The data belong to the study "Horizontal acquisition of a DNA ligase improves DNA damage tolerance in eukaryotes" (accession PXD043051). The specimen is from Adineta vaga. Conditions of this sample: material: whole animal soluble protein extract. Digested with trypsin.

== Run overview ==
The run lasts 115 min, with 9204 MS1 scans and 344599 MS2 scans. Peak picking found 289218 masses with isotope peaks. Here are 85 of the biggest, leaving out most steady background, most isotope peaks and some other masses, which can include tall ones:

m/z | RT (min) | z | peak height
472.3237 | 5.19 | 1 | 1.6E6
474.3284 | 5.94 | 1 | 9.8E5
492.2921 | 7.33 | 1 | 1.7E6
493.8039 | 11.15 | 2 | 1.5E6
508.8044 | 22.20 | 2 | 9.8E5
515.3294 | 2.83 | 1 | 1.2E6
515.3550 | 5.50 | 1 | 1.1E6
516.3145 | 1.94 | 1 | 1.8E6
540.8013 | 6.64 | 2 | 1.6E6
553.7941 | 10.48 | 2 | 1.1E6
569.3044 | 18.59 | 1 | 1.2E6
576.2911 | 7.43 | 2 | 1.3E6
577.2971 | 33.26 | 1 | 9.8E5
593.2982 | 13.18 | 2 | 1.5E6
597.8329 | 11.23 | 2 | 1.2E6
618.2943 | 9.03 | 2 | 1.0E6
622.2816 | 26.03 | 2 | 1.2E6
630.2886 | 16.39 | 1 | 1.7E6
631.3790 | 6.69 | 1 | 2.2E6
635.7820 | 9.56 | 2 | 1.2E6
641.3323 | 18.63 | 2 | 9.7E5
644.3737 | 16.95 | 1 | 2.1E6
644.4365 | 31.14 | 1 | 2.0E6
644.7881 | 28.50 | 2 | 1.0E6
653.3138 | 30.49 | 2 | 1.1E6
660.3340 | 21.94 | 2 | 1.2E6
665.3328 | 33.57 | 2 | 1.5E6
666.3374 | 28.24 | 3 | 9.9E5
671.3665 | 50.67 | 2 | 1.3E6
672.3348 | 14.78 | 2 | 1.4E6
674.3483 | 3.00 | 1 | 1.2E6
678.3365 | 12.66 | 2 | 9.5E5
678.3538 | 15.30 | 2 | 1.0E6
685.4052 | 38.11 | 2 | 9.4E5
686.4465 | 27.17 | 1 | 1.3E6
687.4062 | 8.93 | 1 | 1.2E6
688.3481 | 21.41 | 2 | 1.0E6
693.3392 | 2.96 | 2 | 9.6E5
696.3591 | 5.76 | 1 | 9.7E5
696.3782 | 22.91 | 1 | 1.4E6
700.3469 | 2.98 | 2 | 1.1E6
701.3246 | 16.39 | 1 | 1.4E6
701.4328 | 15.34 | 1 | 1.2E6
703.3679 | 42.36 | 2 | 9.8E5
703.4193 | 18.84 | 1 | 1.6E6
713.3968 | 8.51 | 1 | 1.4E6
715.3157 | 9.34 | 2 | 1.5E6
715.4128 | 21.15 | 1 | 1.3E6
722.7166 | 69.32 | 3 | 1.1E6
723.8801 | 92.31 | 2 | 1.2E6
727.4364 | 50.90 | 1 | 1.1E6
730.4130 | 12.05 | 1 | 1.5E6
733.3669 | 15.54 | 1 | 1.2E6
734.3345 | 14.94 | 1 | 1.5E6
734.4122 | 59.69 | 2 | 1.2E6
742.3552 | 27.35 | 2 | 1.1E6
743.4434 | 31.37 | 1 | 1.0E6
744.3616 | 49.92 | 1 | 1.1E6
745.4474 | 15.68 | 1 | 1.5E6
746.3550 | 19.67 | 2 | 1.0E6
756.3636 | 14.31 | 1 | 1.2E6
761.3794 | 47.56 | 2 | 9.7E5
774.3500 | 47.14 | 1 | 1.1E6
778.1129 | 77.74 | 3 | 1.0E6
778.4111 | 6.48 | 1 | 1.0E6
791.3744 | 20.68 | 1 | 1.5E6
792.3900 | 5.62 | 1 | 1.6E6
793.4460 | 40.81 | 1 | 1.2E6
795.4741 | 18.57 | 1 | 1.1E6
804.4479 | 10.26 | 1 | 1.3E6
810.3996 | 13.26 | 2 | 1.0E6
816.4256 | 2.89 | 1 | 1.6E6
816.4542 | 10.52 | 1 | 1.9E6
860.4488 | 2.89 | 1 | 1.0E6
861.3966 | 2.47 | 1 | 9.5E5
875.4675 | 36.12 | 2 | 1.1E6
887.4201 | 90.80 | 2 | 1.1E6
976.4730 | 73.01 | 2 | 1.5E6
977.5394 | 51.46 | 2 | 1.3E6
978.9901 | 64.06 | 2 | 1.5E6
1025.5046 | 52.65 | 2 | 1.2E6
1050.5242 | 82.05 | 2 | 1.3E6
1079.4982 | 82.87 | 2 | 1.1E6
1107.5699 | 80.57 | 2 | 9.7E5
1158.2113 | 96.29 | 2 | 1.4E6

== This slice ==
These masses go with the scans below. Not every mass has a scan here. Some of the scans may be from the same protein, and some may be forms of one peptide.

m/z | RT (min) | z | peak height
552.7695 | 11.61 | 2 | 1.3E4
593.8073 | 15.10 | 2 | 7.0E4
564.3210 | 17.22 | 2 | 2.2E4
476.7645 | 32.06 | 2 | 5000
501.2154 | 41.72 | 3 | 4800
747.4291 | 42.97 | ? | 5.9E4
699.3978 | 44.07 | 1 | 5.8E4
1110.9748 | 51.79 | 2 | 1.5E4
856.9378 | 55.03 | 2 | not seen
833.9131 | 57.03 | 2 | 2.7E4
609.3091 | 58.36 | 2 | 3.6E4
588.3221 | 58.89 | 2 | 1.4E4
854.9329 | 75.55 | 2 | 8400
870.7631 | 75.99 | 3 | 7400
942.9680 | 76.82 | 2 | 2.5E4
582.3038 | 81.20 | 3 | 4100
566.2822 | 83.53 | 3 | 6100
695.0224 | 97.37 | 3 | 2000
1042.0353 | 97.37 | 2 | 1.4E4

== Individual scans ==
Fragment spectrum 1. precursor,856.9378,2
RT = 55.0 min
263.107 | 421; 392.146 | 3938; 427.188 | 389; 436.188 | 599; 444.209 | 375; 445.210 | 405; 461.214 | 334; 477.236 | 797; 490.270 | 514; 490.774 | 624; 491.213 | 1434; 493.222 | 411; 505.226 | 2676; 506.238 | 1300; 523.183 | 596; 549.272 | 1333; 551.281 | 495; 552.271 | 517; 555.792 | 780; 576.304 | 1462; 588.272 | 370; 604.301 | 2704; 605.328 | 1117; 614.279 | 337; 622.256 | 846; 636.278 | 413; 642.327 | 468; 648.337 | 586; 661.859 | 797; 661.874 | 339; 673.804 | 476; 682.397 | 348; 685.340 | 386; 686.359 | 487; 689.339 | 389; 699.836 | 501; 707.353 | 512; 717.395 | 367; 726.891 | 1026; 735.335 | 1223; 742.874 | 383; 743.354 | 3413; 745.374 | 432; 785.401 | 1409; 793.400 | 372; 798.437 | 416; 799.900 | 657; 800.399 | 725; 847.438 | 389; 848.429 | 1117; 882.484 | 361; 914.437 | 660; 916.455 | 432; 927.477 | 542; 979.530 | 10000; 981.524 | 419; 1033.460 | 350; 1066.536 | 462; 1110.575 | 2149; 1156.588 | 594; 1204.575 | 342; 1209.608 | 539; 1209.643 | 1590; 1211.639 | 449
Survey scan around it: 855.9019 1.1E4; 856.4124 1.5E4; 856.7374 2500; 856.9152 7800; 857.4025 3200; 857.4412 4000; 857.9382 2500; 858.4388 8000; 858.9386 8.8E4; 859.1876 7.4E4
Call: LLSDQQLEHVLC(+57.02)EK picked at isotope +1, almost certain
Source protein: RNA helicase (EDS130_LOCUS29789, A0A815CK92, Adineta ricciae)
Fragment matches:
ion	m/z
y3	436.188
y4	549.272
y10²⁺	642.327
y5	648.337
b6	685.340
y11²⁺	699.836
y12²⁺	743.354
y6	785.401
b7	798.437
y13²⁺	799.900
y13²⁺ isotope	800.399
parent-H2O²⁺	847.438
y7	914.437
b8	927.477

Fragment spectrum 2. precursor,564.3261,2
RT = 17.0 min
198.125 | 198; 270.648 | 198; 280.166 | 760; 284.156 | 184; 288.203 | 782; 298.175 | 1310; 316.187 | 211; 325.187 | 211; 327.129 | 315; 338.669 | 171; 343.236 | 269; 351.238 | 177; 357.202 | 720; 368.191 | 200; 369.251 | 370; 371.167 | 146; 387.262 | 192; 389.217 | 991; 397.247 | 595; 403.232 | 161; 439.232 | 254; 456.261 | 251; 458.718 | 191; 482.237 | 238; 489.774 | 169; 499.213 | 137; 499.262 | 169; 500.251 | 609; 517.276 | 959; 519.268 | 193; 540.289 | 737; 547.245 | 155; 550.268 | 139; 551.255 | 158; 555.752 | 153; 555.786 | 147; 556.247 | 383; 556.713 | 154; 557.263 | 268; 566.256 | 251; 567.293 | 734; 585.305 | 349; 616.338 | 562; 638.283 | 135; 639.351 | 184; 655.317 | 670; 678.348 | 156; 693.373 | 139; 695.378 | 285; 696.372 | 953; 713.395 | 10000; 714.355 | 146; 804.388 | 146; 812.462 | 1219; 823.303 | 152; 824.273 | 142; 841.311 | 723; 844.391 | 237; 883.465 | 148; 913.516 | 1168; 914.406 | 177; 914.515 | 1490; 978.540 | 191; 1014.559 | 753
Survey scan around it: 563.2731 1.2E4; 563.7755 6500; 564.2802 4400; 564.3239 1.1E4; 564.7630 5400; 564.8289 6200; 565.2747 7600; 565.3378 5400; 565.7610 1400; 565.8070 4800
Call: ITTVPVQNQK, almost certain
Source protein: Ubiquitin-like domain-containing protein (XAT740_LOCUS1998, A0A813RG01, Adineta ricciae)
Fragment matches:
ion	m/z
b3-H2O	298.175
b3	316.187
PVQ internal	325.187
y6²⁺	357.202
QNQ internal	371.167
y3	389.217
b4-H2O	397.247
PVQN internal	439.232
y4-H2O	499.262
y4-NH3	500.251
y4	517.276
PVQNQ internal	567.293
y5	616.338
y6-NH3	696.372
y6	713.395
y7	812.462
y8	913.516
y9	1014.559

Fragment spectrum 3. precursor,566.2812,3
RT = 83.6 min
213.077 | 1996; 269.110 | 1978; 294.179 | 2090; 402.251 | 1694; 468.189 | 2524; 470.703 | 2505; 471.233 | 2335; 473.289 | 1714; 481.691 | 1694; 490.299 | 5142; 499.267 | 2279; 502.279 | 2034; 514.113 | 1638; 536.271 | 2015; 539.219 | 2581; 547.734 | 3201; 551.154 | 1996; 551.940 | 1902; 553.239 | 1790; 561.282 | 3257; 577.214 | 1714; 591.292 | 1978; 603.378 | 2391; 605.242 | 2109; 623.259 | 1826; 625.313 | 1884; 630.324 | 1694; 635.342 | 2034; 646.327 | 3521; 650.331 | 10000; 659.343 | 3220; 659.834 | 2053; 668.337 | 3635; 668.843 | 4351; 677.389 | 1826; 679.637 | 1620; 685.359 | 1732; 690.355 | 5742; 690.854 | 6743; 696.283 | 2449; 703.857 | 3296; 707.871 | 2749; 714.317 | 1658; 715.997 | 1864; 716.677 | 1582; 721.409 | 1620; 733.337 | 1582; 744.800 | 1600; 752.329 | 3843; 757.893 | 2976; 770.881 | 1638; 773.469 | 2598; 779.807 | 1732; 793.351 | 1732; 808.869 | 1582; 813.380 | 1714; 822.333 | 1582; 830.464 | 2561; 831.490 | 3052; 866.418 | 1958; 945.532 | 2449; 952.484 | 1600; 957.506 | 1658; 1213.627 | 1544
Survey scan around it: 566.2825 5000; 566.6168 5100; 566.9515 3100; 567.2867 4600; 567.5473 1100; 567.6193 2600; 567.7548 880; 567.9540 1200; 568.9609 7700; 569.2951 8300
Call: no confident match

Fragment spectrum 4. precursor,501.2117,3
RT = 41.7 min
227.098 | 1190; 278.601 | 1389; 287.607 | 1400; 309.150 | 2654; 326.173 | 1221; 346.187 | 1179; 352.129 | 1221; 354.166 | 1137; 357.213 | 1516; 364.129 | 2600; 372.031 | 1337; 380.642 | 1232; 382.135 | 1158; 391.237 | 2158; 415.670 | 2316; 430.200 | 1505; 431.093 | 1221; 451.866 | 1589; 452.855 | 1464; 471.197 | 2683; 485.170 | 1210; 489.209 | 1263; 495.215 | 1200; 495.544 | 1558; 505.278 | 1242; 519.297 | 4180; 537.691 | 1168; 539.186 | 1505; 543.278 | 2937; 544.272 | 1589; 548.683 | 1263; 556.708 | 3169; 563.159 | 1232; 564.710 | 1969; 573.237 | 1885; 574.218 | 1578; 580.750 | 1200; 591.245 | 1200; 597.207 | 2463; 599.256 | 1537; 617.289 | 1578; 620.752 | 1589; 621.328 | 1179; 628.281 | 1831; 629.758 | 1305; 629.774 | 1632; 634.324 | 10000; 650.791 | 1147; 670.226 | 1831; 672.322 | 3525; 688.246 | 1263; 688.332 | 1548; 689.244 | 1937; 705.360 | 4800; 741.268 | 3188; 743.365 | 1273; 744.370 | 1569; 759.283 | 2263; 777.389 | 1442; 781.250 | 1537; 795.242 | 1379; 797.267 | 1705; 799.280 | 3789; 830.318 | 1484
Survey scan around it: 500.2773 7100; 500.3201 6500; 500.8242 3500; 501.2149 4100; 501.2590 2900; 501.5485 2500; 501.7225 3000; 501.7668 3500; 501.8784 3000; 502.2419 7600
Call: no confident match

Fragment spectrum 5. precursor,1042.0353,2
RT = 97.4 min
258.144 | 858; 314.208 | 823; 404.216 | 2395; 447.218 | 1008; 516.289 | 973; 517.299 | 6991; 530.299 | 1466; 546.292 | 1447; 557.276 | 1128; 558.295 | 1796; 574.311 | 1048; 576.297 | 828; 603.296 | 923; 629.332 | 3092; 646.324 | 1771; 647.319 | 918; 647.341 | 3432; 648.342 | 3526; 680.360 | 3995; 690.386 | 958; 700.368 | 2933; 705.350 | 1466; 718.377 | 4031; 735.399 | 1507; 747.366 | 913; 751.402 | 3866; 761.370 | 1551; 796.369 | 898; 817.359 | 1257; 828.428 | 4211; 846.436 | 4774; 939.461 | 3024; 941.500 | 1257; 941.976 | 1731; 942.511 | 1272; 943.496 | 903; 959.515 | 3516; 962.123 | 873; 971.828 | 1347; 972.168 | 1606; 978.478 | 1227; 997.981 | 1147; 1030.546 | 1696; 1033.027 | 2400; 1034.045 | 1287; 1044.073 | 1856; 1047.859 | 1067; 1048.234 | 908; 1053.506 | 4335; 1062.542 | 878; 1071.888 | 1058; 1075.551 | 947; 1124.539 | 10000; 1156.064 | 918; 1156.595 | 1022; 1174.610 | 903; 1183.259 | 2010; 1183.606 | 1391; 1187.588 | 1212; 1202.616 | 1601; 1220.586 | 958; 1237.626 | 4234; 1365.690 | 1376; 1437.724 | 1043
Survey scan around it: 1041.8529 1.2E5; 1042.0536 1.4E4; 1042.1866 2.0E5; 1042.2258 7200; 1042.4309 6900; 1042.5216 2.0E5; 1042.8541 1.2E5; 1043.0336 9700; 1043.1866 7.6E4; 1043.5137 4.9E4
Call: TVLDFAAQIANGMAYLEQK, almost certain
Source protein: Tyrosine-protein kinase (EDS130_LOCUS1071, A0A813N109, Adineta ricciae)
Fragment matches:
ion	m/z
y2-NH3	258.144
b3	314.208
y3	404.216
y4	517.299
b5-H2O	558.295
b5	576.297
b6-H2O	629.332
b6	647.341
y5	680.360
a7	690.386
b7-H2O	700.368
b7	718.377
y6	751.402
b8-H2O	828.428
b8	846.436
y8	939.461
b9-H2O	941.500
y17²⁺	941.976
b9-H2O isotope	942.511
b9	959.515
b10	1030.546
parent-H2O²⁺	1033.027
y9	1053.506
y10	1124.539
b12-H2O	1183.606
y11-NH3	1220.586
y11	1237.626
y12	1365.690

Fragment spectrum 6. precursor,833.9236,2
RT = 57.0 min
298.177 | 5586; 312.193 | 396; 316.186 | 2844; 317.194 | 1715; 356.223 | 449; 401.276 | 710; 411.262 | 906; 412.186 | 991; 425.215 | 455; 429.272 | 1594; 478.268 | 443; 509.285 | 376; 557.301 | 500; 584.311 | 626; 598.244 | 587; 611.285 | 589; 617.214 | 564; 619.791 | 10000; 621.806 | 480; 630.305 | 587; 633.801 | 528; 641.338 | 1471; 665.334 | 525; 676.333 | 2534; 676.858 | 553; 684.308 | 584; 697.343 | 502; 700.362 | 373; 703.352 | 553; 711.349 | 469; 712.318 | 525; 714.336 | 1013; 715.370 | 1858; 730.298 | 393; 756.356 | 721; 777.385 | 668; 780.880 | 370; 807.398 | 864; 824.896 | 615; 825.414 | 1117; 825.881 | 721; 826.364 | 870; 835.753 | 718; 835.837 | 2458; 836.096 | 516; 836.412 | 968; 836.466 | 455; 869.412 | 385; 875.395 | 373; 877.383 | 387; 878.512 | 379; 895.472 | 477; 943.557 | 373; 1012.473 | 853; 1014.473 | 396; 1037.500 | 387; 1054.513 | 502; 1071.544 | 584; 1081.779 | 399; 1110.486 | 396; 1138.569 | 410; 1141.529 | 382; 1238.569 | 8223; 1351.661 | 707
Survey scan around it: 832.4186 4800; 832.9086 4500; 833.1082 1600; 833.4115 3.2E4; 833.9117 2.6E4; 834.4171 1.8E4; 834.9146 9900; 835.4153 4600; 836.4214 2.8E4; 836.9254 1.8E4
Call: TTILPEQQDYLMSK, almost certain
Source protein: Uncharacterized protein (EDS130_LOCUS41601, A0A815RX91, Adineta ricciae)
Fragment matches:
ion	m/z
b3-H2O	298.177
b3	316.186
a4	401.276
b4-H2O	411.262
b4	429.272
y4	478.268
PEQQD internal	598.244
y10-NH3²⁺	611.285
y10²⁺	619.791
y5	641.338
y11²⁺	676.333
y6	756.356
parent-NH3²⁺	825.414
y8	1012.473
y9	1141.529
y10	1238.569
y11	1351.661

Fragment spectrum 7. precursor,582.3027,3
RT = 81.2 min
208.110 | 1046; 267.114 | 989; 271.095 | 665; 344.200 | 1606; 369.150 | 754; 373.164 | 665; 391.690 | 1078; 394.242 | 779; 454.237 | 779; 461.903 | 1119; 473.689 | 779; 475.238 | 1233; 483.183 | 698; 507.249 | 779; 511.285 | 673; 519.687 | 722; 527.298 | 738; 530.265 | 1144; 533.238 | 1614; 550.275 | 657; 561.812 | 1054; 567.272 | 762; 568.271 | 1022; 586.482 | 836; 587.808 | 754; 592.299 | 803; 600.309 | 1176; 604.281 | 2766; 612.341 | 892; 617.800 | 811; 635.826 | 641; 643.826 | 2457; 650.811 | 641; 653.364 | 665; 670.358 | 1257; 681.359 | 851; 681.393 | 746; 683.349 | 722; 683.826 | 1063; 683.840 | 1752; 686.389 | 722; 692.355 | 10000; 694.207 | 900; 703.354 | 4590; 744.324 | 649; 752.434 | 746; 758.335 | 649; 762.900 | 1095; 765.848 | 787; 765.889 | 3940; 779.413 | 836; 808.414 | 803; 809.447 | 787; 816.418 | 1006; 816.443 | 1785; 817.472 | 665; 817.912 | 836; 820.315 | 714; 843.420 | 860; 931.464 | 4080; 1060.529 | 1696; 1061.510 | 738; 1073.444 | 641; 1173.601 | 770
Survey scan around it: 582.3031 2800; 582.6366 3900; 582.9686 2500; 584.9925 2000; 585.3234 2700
Call: TLFPNLQELVDHYR, highly likely
Source protein: Tyrosine-protein kinase (EDS130_LOCUS1071, A0A813N109, Adineta ricciae)
Fragment matches:
ion	m/z
b3-H2O	344.200
y11³⁺	461.903
y3	475.238
y8²⁺	530.265
y10²⁺	643.826
y11-H2O²⁺	683.349
y11-NH3²⁺	683.840
b6	686.389
y11²⁺	692.355
y12²⁺	765.889
y7	931.464

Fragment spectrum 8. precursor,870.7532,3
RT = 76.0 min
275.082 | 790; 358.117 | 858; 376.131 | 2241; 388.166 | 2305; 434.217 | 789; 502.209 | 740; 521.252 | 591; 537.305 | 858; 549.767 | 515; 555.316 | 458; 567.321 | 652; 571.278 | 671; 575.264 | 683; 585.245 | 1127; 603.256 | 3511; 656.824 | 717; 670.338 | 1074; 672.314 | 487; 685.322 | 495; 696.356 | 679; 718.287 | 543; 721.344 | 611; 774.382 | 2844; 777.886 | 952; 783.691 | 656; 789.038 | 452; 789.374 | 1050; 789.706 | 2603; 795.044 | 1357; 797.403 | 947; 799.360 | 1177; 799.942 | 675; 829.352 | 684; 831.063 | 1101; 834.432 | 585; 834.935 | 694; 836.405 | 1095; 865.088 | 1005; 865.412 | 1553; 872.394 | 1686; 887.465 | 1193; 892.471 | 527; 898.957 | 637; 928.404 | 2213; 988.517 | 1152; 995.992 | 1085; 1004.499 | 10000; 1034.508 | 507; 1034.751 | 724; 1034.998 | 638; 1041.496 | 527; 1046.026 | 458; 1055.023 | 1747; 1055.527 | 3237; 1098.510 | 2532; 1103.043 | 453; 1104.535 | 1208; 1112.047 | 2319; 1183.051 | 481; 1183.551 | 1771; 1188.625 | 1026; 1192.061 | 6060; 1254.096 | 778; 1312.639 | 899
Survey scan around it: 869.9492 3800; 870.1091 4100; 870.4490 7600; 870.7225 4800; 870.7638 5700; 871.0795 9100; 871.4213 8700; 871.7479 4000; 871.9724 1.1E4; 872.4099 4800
Call: NIC(+57.02)NTPNELLETLGIENNHQMR, almost certain
Source protein: Ubiquitin-like domain-containing protein (XAT740_LOCUS1998, A0A813RG01, Adineta ricciae)
Fragment matches:
ion	m/z
C(+57.02)N internal	275.082
C(+57.02)NT-H2O internal	358.117
C(+57.02)NT internal	376.131
b3	388.166
y3	434.217
b4	502.209
y8²⁺	521.252
y9²⁺	549.767
y4	571.278
a5	575.264
b5-H2O	585.245
b5	603.256
y11²⁺	656.824
y5	685.322
PNELLE internal	696.356
y12²⁺	721.344
y13²⁺	777.886
y20³⁺	795.044
y6	799.360
y14²⁺	834.432
y14²⁺ isotope	834.935
parent-NH3³⁺	865.088
y15²⁺	898.957
y7	928.404
y17-NH3²⁺	995.992
y17²⁺	1004.499
y8	1041.496
y18-H2O²⁺	1046.026
y18²⁺	1055.023
y18²⁺ isotope	1055.527
y9	1098.510
y19-H2O²⁺	1103.043
y19²⁺	1112.047
y20-H2O²⁺	1183.051
y20-NH3²⁺	1183.551
y20²⁺	1192.061
y11	1312.639

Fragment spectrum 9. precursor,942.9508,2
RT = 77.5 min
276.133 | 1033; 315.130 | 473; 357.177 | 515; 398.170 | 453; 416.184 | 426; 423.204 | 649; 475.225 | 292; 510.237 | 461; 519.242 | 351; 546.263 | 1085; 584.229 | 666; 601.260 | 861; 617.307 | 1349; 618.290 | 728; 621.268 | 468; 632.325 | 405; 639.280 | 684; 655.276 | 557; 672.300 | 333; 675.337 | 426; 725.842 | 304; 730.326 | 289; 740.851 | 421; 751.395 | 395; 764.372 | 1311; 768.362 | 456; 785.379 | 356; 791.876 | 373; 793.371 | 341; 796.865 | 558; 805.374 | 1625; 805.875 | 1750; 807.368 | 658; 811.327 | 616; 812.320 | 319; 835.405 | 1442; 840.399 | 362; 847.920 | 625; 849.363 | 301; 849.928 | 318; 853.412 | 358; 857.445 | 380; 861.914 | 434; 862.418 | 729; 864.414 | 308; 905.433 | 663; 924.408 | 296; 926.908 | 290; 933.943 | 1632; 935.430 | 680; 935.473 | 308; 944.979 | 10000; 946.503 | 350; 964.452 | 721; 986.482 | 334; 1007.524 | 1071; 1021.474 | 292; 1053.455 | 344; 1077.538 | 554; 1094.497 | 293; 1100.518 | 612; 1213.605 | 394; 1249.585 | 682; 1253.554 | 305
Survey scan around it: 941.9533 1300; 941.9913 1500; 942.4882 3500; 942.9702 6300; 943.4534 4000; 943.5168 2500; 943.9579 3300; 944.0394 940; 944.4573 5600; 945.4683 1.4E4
Call: DAQTNAAIDFC(+57.02)QYLVR, highly likely
Source protein: RNA helicase (EDS130_LOCUS29789, A0A815CK92, Adineta ricciae)
Fragment matches:
ion	m/z
b3	315.130
b4-H2O	398.170
b4	416.184
b6-NH3	584.229
b6	601.260
b7-NH3	655.276
b7	672.300
b8-NH3	768.362
b8	785.379
y14²⁺	849.928
parent-H2O²⁺	933.943
y8	1100.518
y9	1213.605

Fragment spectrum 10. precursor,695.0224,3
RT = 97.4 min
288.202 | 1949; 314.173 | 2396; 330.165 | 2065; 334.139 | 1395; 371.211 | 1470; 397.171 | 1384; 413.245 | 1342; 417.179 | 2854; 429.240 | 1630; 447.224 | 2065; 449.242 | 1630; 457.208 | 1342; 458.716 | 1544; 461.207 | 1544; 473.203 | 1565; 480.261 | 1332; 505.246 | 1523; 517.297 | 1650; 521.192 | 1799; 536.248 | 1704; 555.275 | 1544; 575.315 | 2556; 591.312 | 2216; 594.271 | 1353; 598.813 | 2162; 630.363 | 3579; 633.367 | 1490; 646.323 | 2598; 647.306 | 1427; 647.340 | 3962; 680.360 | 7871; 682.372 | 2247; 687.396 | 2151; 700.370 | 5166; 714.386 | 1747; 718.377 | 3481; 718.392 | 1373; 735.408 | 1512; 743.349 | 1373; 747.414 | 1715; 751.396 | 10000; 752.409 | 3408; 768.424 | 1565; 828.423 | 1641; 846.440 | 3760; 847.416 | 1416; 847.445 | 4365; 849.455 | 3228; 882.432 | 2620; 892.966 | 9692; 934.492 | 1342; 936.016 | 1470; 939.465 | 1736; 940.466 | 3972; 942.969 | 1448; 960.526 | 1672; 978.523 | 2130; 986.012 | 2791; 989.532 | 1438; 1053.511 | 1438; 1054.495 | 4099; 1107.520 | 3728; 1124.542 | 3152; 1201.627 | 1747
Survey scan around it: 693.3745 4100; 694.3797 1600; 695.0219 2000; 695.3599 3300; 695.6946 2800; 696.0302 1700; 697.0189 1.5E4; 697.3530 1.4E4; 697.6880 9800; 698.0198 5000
Same neutral mass as scan 5, in a different charge state and at about the same time. The peaks in common include that scan's b7, b8, y4, y5, y6, y8, y9 and y10.
Call: TVLDFAAQIANGMAYLEQK, almost certain
Source protein: Tyrosine-protein kinase (EDS130_LOCUS1071, A0A813N109, Adineta ricciae)
Fragment matches:
ion	m/z
DFA internal	334.139
b4	429.240
LDFA internal	447.224
y4	517.297
b6	647.340
y5	680.360
b7-H2O	700.370
b7	718.377
y6	751.396
b8-H2O	828.423
b8	846.440
y7	882.432
y8	939.465
y9	1053.511
y10-NH3	1107.520
y10	1124.542
b12	1201.627

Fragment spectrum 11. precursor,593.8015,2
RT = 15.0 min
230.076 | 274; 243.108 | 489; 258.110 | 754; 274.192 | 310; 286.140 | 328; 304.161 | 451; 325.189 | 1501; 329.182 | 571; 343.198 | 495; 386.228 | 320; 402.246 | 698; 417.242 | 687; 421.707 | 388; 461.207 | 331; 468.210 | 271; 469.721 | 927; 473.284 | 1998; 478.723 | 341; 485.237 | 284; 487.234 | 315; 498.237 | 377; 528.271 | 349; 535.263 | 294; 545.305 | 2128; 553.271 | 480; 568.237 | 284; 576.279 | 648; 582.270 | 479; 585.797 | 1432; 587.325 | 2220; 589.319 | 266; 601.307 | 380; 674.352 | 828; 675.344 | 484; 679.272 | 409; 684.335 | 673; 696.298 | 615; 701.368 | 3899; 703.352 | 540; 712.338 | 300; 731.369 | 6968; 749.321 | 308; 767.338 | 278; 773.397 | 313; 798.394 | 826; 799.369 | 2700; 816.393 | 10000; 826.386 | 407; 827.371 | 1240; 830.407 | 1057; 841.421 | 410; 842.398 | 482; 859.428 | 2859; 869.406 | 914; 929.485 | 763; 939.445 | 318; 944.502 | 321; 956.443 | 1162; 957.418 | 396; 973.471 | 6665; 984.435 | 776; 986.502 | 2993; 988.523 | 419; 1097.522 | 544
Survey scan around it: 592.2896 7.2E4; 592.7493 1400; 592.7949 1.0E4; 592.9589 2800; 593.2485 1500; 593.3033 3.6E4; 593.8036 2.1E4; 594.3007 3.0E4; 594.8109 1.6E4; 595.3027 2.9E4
Call: EAGIDNNAQVR, highly likely
Source protein: Ubiquitin-like domain-containing protein (XAT740_LOCUS1998, A0A813RG01, Adineta ricciae)
Fragment matches:
ion	m/z
DN internal	230.076
b3	258.110
y2	274.192
GID internal	286.140
y3	402.246
b5-H2O	468.210
y4	473.284
y9-NH3²⁺	485.237
y5	587.325
y6-NH3	684.335
b7-H2O	696.298
y6	701.368
b8-H2O	767.338
y7-H2O	798.394
y7-NH3	799.369
y7	816.393
y8	929.485
y9	986.502
Likely co-fragmented peptide: TINQGEQLER, 2+, precursor 594.30. Ions: y2 304.161, b3 329.182, y4 545.305, y5 674.352, y6 731.369, y7 859.428, y8 973.471

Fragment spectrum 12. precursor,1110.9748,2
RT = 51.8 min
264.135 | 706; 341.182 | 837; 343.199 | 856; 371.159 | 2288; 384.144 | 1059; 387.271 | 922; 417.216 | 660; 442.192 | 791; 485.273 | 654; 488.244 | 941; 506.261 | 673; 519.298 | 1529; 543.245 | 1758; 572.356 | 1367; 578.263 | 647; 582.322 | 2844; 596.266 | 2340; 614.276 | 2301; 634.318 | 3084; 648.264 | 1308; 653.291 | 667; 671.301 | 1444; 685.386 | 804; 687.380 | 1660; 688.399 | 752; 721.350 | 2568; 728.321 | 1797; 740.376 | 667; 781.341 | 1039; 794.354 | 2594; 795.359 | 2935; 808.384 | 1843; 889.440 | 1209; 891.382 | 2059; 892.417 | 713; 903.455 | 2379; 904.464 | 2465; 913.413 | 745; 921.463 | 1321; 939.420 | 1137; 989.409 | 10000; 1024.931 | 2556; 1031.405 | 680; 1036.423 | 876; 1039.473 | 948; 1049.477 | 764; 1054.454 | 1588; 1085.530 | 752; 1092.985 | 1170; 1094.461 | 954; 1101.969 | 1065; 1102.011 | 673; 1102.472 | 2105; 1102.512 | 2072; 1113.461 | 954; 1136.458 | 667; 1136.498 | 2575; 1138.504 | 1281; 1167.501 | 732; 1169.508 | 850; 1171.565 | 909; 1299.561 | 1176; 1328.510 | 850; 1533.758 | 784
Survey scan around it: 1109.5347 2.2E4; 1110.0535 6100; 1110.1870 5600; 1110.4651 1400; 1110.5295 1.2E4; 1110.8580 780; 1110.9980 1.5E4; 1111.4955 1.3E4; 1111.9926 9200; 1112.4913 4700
Call: ATAPSDAGGYYC(+57.02)NVC(+57.02)DC(+57.02)IVK, almost certain
Source protein: U1-type domain-containing protein (EDS130_LOCUS13425, A0A814EHM5, Adineta ricciae)
Fragment matches:
ion	m/z
b4	341.182
APSD internal	371.159
y4	519.298
b6	543.245
b7-H2O	596.266
b7	614.276
y5	634.318
b8-H2O	653.291
b8	671.301
b9	728.321
y6	794.354
b10	891.382
y17²⁺	989.409
y18²⁺	1024.931
b11-H2O	1036.423
b11	1054.454
parent-H2O²⁺	1101.969
parent-NH3²⁺	1102.472
y9	1167.501
b13	1328.510

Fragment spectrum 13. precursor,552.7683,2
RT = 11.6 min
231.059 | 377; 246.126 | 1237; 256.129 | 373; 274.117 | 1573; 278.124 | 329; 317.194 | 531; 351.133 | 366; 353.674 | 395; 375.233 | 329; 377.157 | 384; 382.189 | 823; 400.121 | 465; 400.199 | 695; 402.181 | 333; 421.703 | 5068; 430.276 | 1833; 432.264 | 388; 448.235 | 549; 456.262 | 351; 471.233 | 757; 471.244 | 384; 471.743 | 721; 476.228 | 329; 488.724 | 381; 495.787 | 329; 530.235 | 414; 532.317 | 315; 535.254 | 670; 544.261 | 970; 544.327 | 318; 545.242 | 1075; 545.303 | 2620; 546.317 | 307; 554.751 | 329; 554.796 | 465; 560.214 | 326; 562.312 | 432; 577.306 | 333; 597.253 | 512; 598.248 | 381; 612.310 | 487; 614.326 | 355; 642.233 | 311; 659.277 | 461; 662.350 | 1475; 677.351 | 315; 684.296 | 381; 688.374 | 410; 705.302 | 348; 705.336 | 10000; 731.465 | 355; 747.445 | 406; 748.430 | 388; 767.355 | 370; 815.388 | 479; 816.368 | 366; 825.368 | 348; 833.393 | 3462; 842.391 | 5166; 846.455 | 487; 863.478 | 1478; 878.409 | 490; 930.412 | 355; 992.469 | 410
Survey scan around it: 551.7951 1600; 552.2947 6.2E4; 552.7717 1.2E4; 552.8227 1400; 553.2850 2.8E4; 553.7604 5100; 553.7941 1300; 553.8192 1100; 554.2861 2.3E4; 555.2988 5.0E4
Call: YVHC(+57.02)DLAAR, almost certain
Source protein: Tyrosine-protein kinase (EDS130_LOCUS1071, A0A813N109, Adineta ricciae)
Fragment matches:
ion	m/z
y3	317.194
b3-H2O	382.189
b3	400.199
y7²⁺	421.703
y4	430.276
y8²⁺	471.233
y5	545.303
y6	705.336
y7-NH3	825.368
y7	842.391
b8	930.412

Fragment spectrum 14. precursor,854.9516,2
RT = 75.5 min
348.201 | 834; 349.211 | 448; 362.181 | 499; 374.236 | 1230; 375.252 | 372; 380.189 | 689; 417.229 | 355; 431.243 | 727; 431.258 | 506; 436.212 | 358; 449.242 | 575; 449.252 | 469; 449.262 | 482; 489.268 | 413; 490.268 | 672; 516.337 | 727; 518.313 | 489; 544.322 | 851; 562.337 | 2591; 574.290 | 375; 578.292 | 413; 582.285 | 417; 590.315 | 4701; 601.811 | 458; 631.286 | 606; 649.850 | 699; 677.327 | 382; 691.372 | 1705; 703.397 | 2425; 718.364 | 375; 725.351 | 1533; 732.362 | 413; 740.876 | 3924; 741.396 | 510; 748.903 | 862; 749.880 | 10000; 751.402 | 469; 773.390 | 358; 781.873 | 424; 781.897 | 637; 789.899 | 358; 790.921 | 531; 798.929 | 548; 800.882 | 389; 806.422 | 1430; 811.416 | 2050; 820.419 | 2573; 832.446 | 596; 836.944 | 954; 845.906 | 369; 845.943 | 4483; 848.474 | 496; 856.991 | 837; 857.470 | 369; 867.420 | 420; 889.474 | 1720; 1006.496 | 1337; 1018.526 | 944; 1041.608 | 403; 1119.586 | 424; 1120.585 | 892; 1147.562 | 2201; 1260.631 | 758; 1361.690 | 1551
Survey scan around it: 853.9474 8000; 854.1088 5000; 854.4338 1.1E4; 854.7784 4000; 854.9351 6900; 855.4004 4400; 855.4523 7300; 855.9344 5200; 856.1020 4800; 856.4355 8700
Call: unknown

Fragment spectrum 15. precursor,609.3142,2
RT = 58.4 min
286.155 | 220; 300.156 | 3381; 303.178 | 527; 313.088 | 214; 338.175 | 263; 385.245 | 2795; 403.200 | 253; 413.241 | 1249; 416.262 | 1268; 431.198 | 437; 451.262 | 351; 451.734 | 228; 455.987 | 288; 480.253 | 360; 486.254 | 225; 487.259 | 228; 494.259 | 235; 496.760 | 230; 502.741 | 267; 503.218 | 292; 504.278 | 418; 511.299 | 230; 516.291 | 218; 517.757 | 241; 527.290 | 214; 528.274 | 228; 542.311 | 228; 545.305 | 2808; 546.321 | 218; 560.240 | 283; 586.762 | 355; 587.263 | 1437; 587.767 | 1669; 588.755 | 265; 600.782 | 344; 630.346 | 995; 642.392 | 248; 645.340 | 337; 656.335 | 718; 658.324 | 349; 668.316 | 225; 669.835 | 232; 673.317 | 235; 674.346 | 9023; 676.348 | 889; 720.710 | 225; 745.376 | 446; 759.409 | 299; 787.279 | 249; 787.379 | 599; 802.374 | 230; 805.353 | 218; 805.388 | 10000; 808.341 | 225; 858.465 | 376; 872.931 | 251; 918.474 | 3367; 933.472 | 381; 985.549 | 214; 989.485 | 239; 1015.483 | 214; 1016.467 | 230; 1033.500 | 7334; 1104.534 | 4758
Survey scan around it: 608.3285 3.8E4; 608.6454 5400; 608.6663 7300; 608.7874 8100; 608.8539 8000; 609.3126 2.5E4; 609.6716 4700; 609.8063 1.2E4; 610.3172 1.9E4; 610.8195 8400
Call: unidentified

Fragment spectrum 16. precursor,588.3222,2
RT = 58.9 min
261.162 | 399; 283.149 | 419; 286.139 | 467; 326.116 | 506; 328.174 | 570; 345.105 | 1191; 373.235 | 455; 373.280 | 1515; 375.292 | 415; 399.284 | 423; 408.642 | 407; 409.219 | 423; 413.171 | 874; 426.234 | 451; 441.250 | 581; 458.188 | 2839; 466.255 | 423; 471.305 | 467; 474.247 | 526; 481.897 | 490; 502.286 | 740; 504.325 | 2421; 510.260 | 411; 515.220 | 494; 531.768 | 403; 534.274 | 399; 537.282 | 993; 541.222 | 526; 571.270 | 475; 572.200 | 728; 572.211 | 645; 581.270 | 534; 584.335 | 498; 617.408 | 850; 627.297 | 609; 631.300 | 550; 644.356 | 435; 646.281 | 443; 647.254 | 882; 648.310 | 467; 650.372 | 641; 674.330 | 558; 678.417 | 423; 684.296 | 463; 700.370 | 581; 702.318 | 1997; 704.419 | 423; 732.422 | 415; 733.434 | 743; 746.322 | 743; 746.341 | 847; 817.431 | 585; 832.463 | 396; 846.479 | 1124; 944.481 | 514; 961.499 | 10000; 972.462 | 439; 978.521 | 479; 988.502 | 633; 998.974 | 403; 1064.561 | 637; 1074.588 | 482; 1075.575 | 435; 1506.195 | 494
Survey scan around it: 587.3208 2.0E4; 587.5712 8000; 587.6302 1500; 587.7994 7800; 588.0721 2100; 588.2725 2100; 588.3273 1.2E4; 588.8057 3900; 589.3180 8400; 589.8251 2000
Call: none found

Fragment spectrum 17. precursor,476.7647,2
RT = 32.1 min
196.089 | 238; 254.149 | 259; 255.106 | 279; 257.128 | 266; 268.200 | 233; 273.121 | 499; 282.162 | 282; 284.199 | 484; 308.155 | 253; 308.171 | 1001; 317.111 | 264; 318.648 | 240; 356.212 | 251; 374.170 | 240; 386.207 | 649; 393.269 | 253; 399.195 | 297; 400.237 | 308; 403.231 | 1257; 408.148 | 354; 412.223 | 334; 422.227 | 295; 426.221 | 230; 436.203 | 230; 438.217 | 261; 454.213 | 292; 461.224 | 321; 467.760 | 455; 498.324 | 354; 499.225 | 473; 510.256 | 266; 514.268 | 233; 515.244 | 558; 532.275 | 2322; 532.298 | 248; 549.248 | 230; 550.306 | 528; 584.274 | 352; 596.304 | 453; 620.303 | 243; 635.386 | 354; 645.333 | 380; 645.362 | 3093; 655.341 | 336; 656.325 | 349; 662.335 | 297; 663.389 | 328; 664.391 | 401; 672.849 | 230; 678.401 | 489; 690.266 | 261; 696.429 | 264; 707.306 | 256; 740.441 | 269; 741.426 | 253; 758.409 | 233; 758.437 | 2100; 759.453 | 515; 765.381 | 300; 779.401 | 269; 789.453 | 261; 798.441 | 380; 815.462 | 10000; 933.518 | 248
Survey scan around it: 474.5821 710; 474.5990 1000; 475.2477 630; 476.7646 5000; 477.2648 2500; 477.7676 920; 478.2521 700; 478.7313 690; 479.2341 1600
Call: HGLLELDR, almost certain
Source protein: Tyrosine-protein kinase (EDS130_LOCUS1071, A0A813N109, Adineta ricciae)
Fragment matches:
ion	m/z
y2-NH3	273.121
GLL internal	284.199
b3	308.171
y3-NH3	386.207
y3	403.231
parent-H2O²⁺	467.760
y4-H2O	514.268
y4-NH3	515.244
y4	532.275
b5-H2O	532.298
b5	550.306
a6	635.386
y5	645.362
b6	663.389
y6-H2O	740.441
y6-NH3	741.426
y6	758.437
y7-NH3	798.441
y7	815.462

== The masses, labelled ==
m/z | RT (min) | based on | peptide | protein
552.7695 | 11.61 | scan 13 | YVHC(+57.02)DLAAR | Tyrosine-protein kinase (A0A813N109)
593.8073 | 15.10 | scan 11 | EAGIDNNAQVR | Ubiquitin-like domain-containing protein (A0A813RG01)
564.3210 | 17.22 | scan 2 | ITTVPVQNQK | Ubiquitin-like domain-containing protein (A0A813RG01)
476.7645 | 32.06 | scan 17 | HGLLELDR | Tyrosine-protein kinase (A0A813N109)
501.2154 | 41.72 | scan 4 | unlabelled | -
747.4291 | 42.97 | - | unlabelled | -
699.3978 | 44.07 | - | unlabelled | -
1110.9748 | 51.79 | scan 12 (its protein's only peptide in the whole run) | ATAPSDAGGYYC(+57.02)NVC(+57.02)DC(+57.02)IVK | U1-type domain-containing protein (A0A814EHM5) (rests on one peptide)
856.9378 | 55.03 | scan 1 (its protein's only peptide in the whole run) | LLSDQQLEHVLC(+57.02)EK picked at isotope +1 | RNA helicase (A0A815CK92) (rests on one peptide)
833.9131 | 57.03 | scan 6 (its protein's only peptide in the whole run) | TTILPEQQDYLMSK | Uncharacterized protein (A0A815RX91) (rests on one peptide)
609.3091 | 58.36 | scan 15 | unlabelled | -
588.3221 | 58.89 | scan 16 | unlabelled | -
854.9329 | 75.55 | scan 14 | unlabelled | -
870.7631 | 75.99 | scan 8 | NIC(+57.02)NTPNELLETLGIENNHQMR | Ubiquitin-like domain-containing protein (A0A813RG01)
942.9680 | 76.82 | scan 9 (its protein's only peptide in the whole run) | DAQTNAAIDFC(+57.02)QYLVR | RNA helicase (A0A815CK92) (rests on one peptide)
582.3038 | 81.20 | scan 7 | TLFPNLQELVDHYR | Tyrosine-protein kinase (A0A813N109)
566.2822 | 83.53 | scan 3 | unlabelled | -
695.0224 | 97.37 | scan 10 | TVLDFAAQIANGMAYLEQK | Tyrosine-protein kinase (A0A813N109)
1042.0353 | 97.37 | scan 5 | TVLDFAAQIANGMAYLEQK | Tyrosine-protein kinase (A0A813N109)

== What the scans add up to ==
- Scans 1 and 9: 2 peptides of RNA helicase (EDS130_LOCUS29789, A0A815CK92, Adineta ricciae). These scans cover residues 66-81 and 1184-1197 of its 1334 residues.
- Scans 2, 8 and 11: 3 peptides of Ubiquitin-like domain-containing protein (XAT740_LOCUS1998, A0A813RG01, Adineta ricciae). These scans cover residues 148-169, 403-412 and 430-440 of its 460 residues.
- Scans 5, 7, 10, 13 and 17: 4 peptides of Tyrosine-protein kinase (EDS130_LOCUS1071, A0A813N109, Adineta ricciae). These scans cover residues 239-252, 278-285, 387-405 and 407-415 of its 555 residues.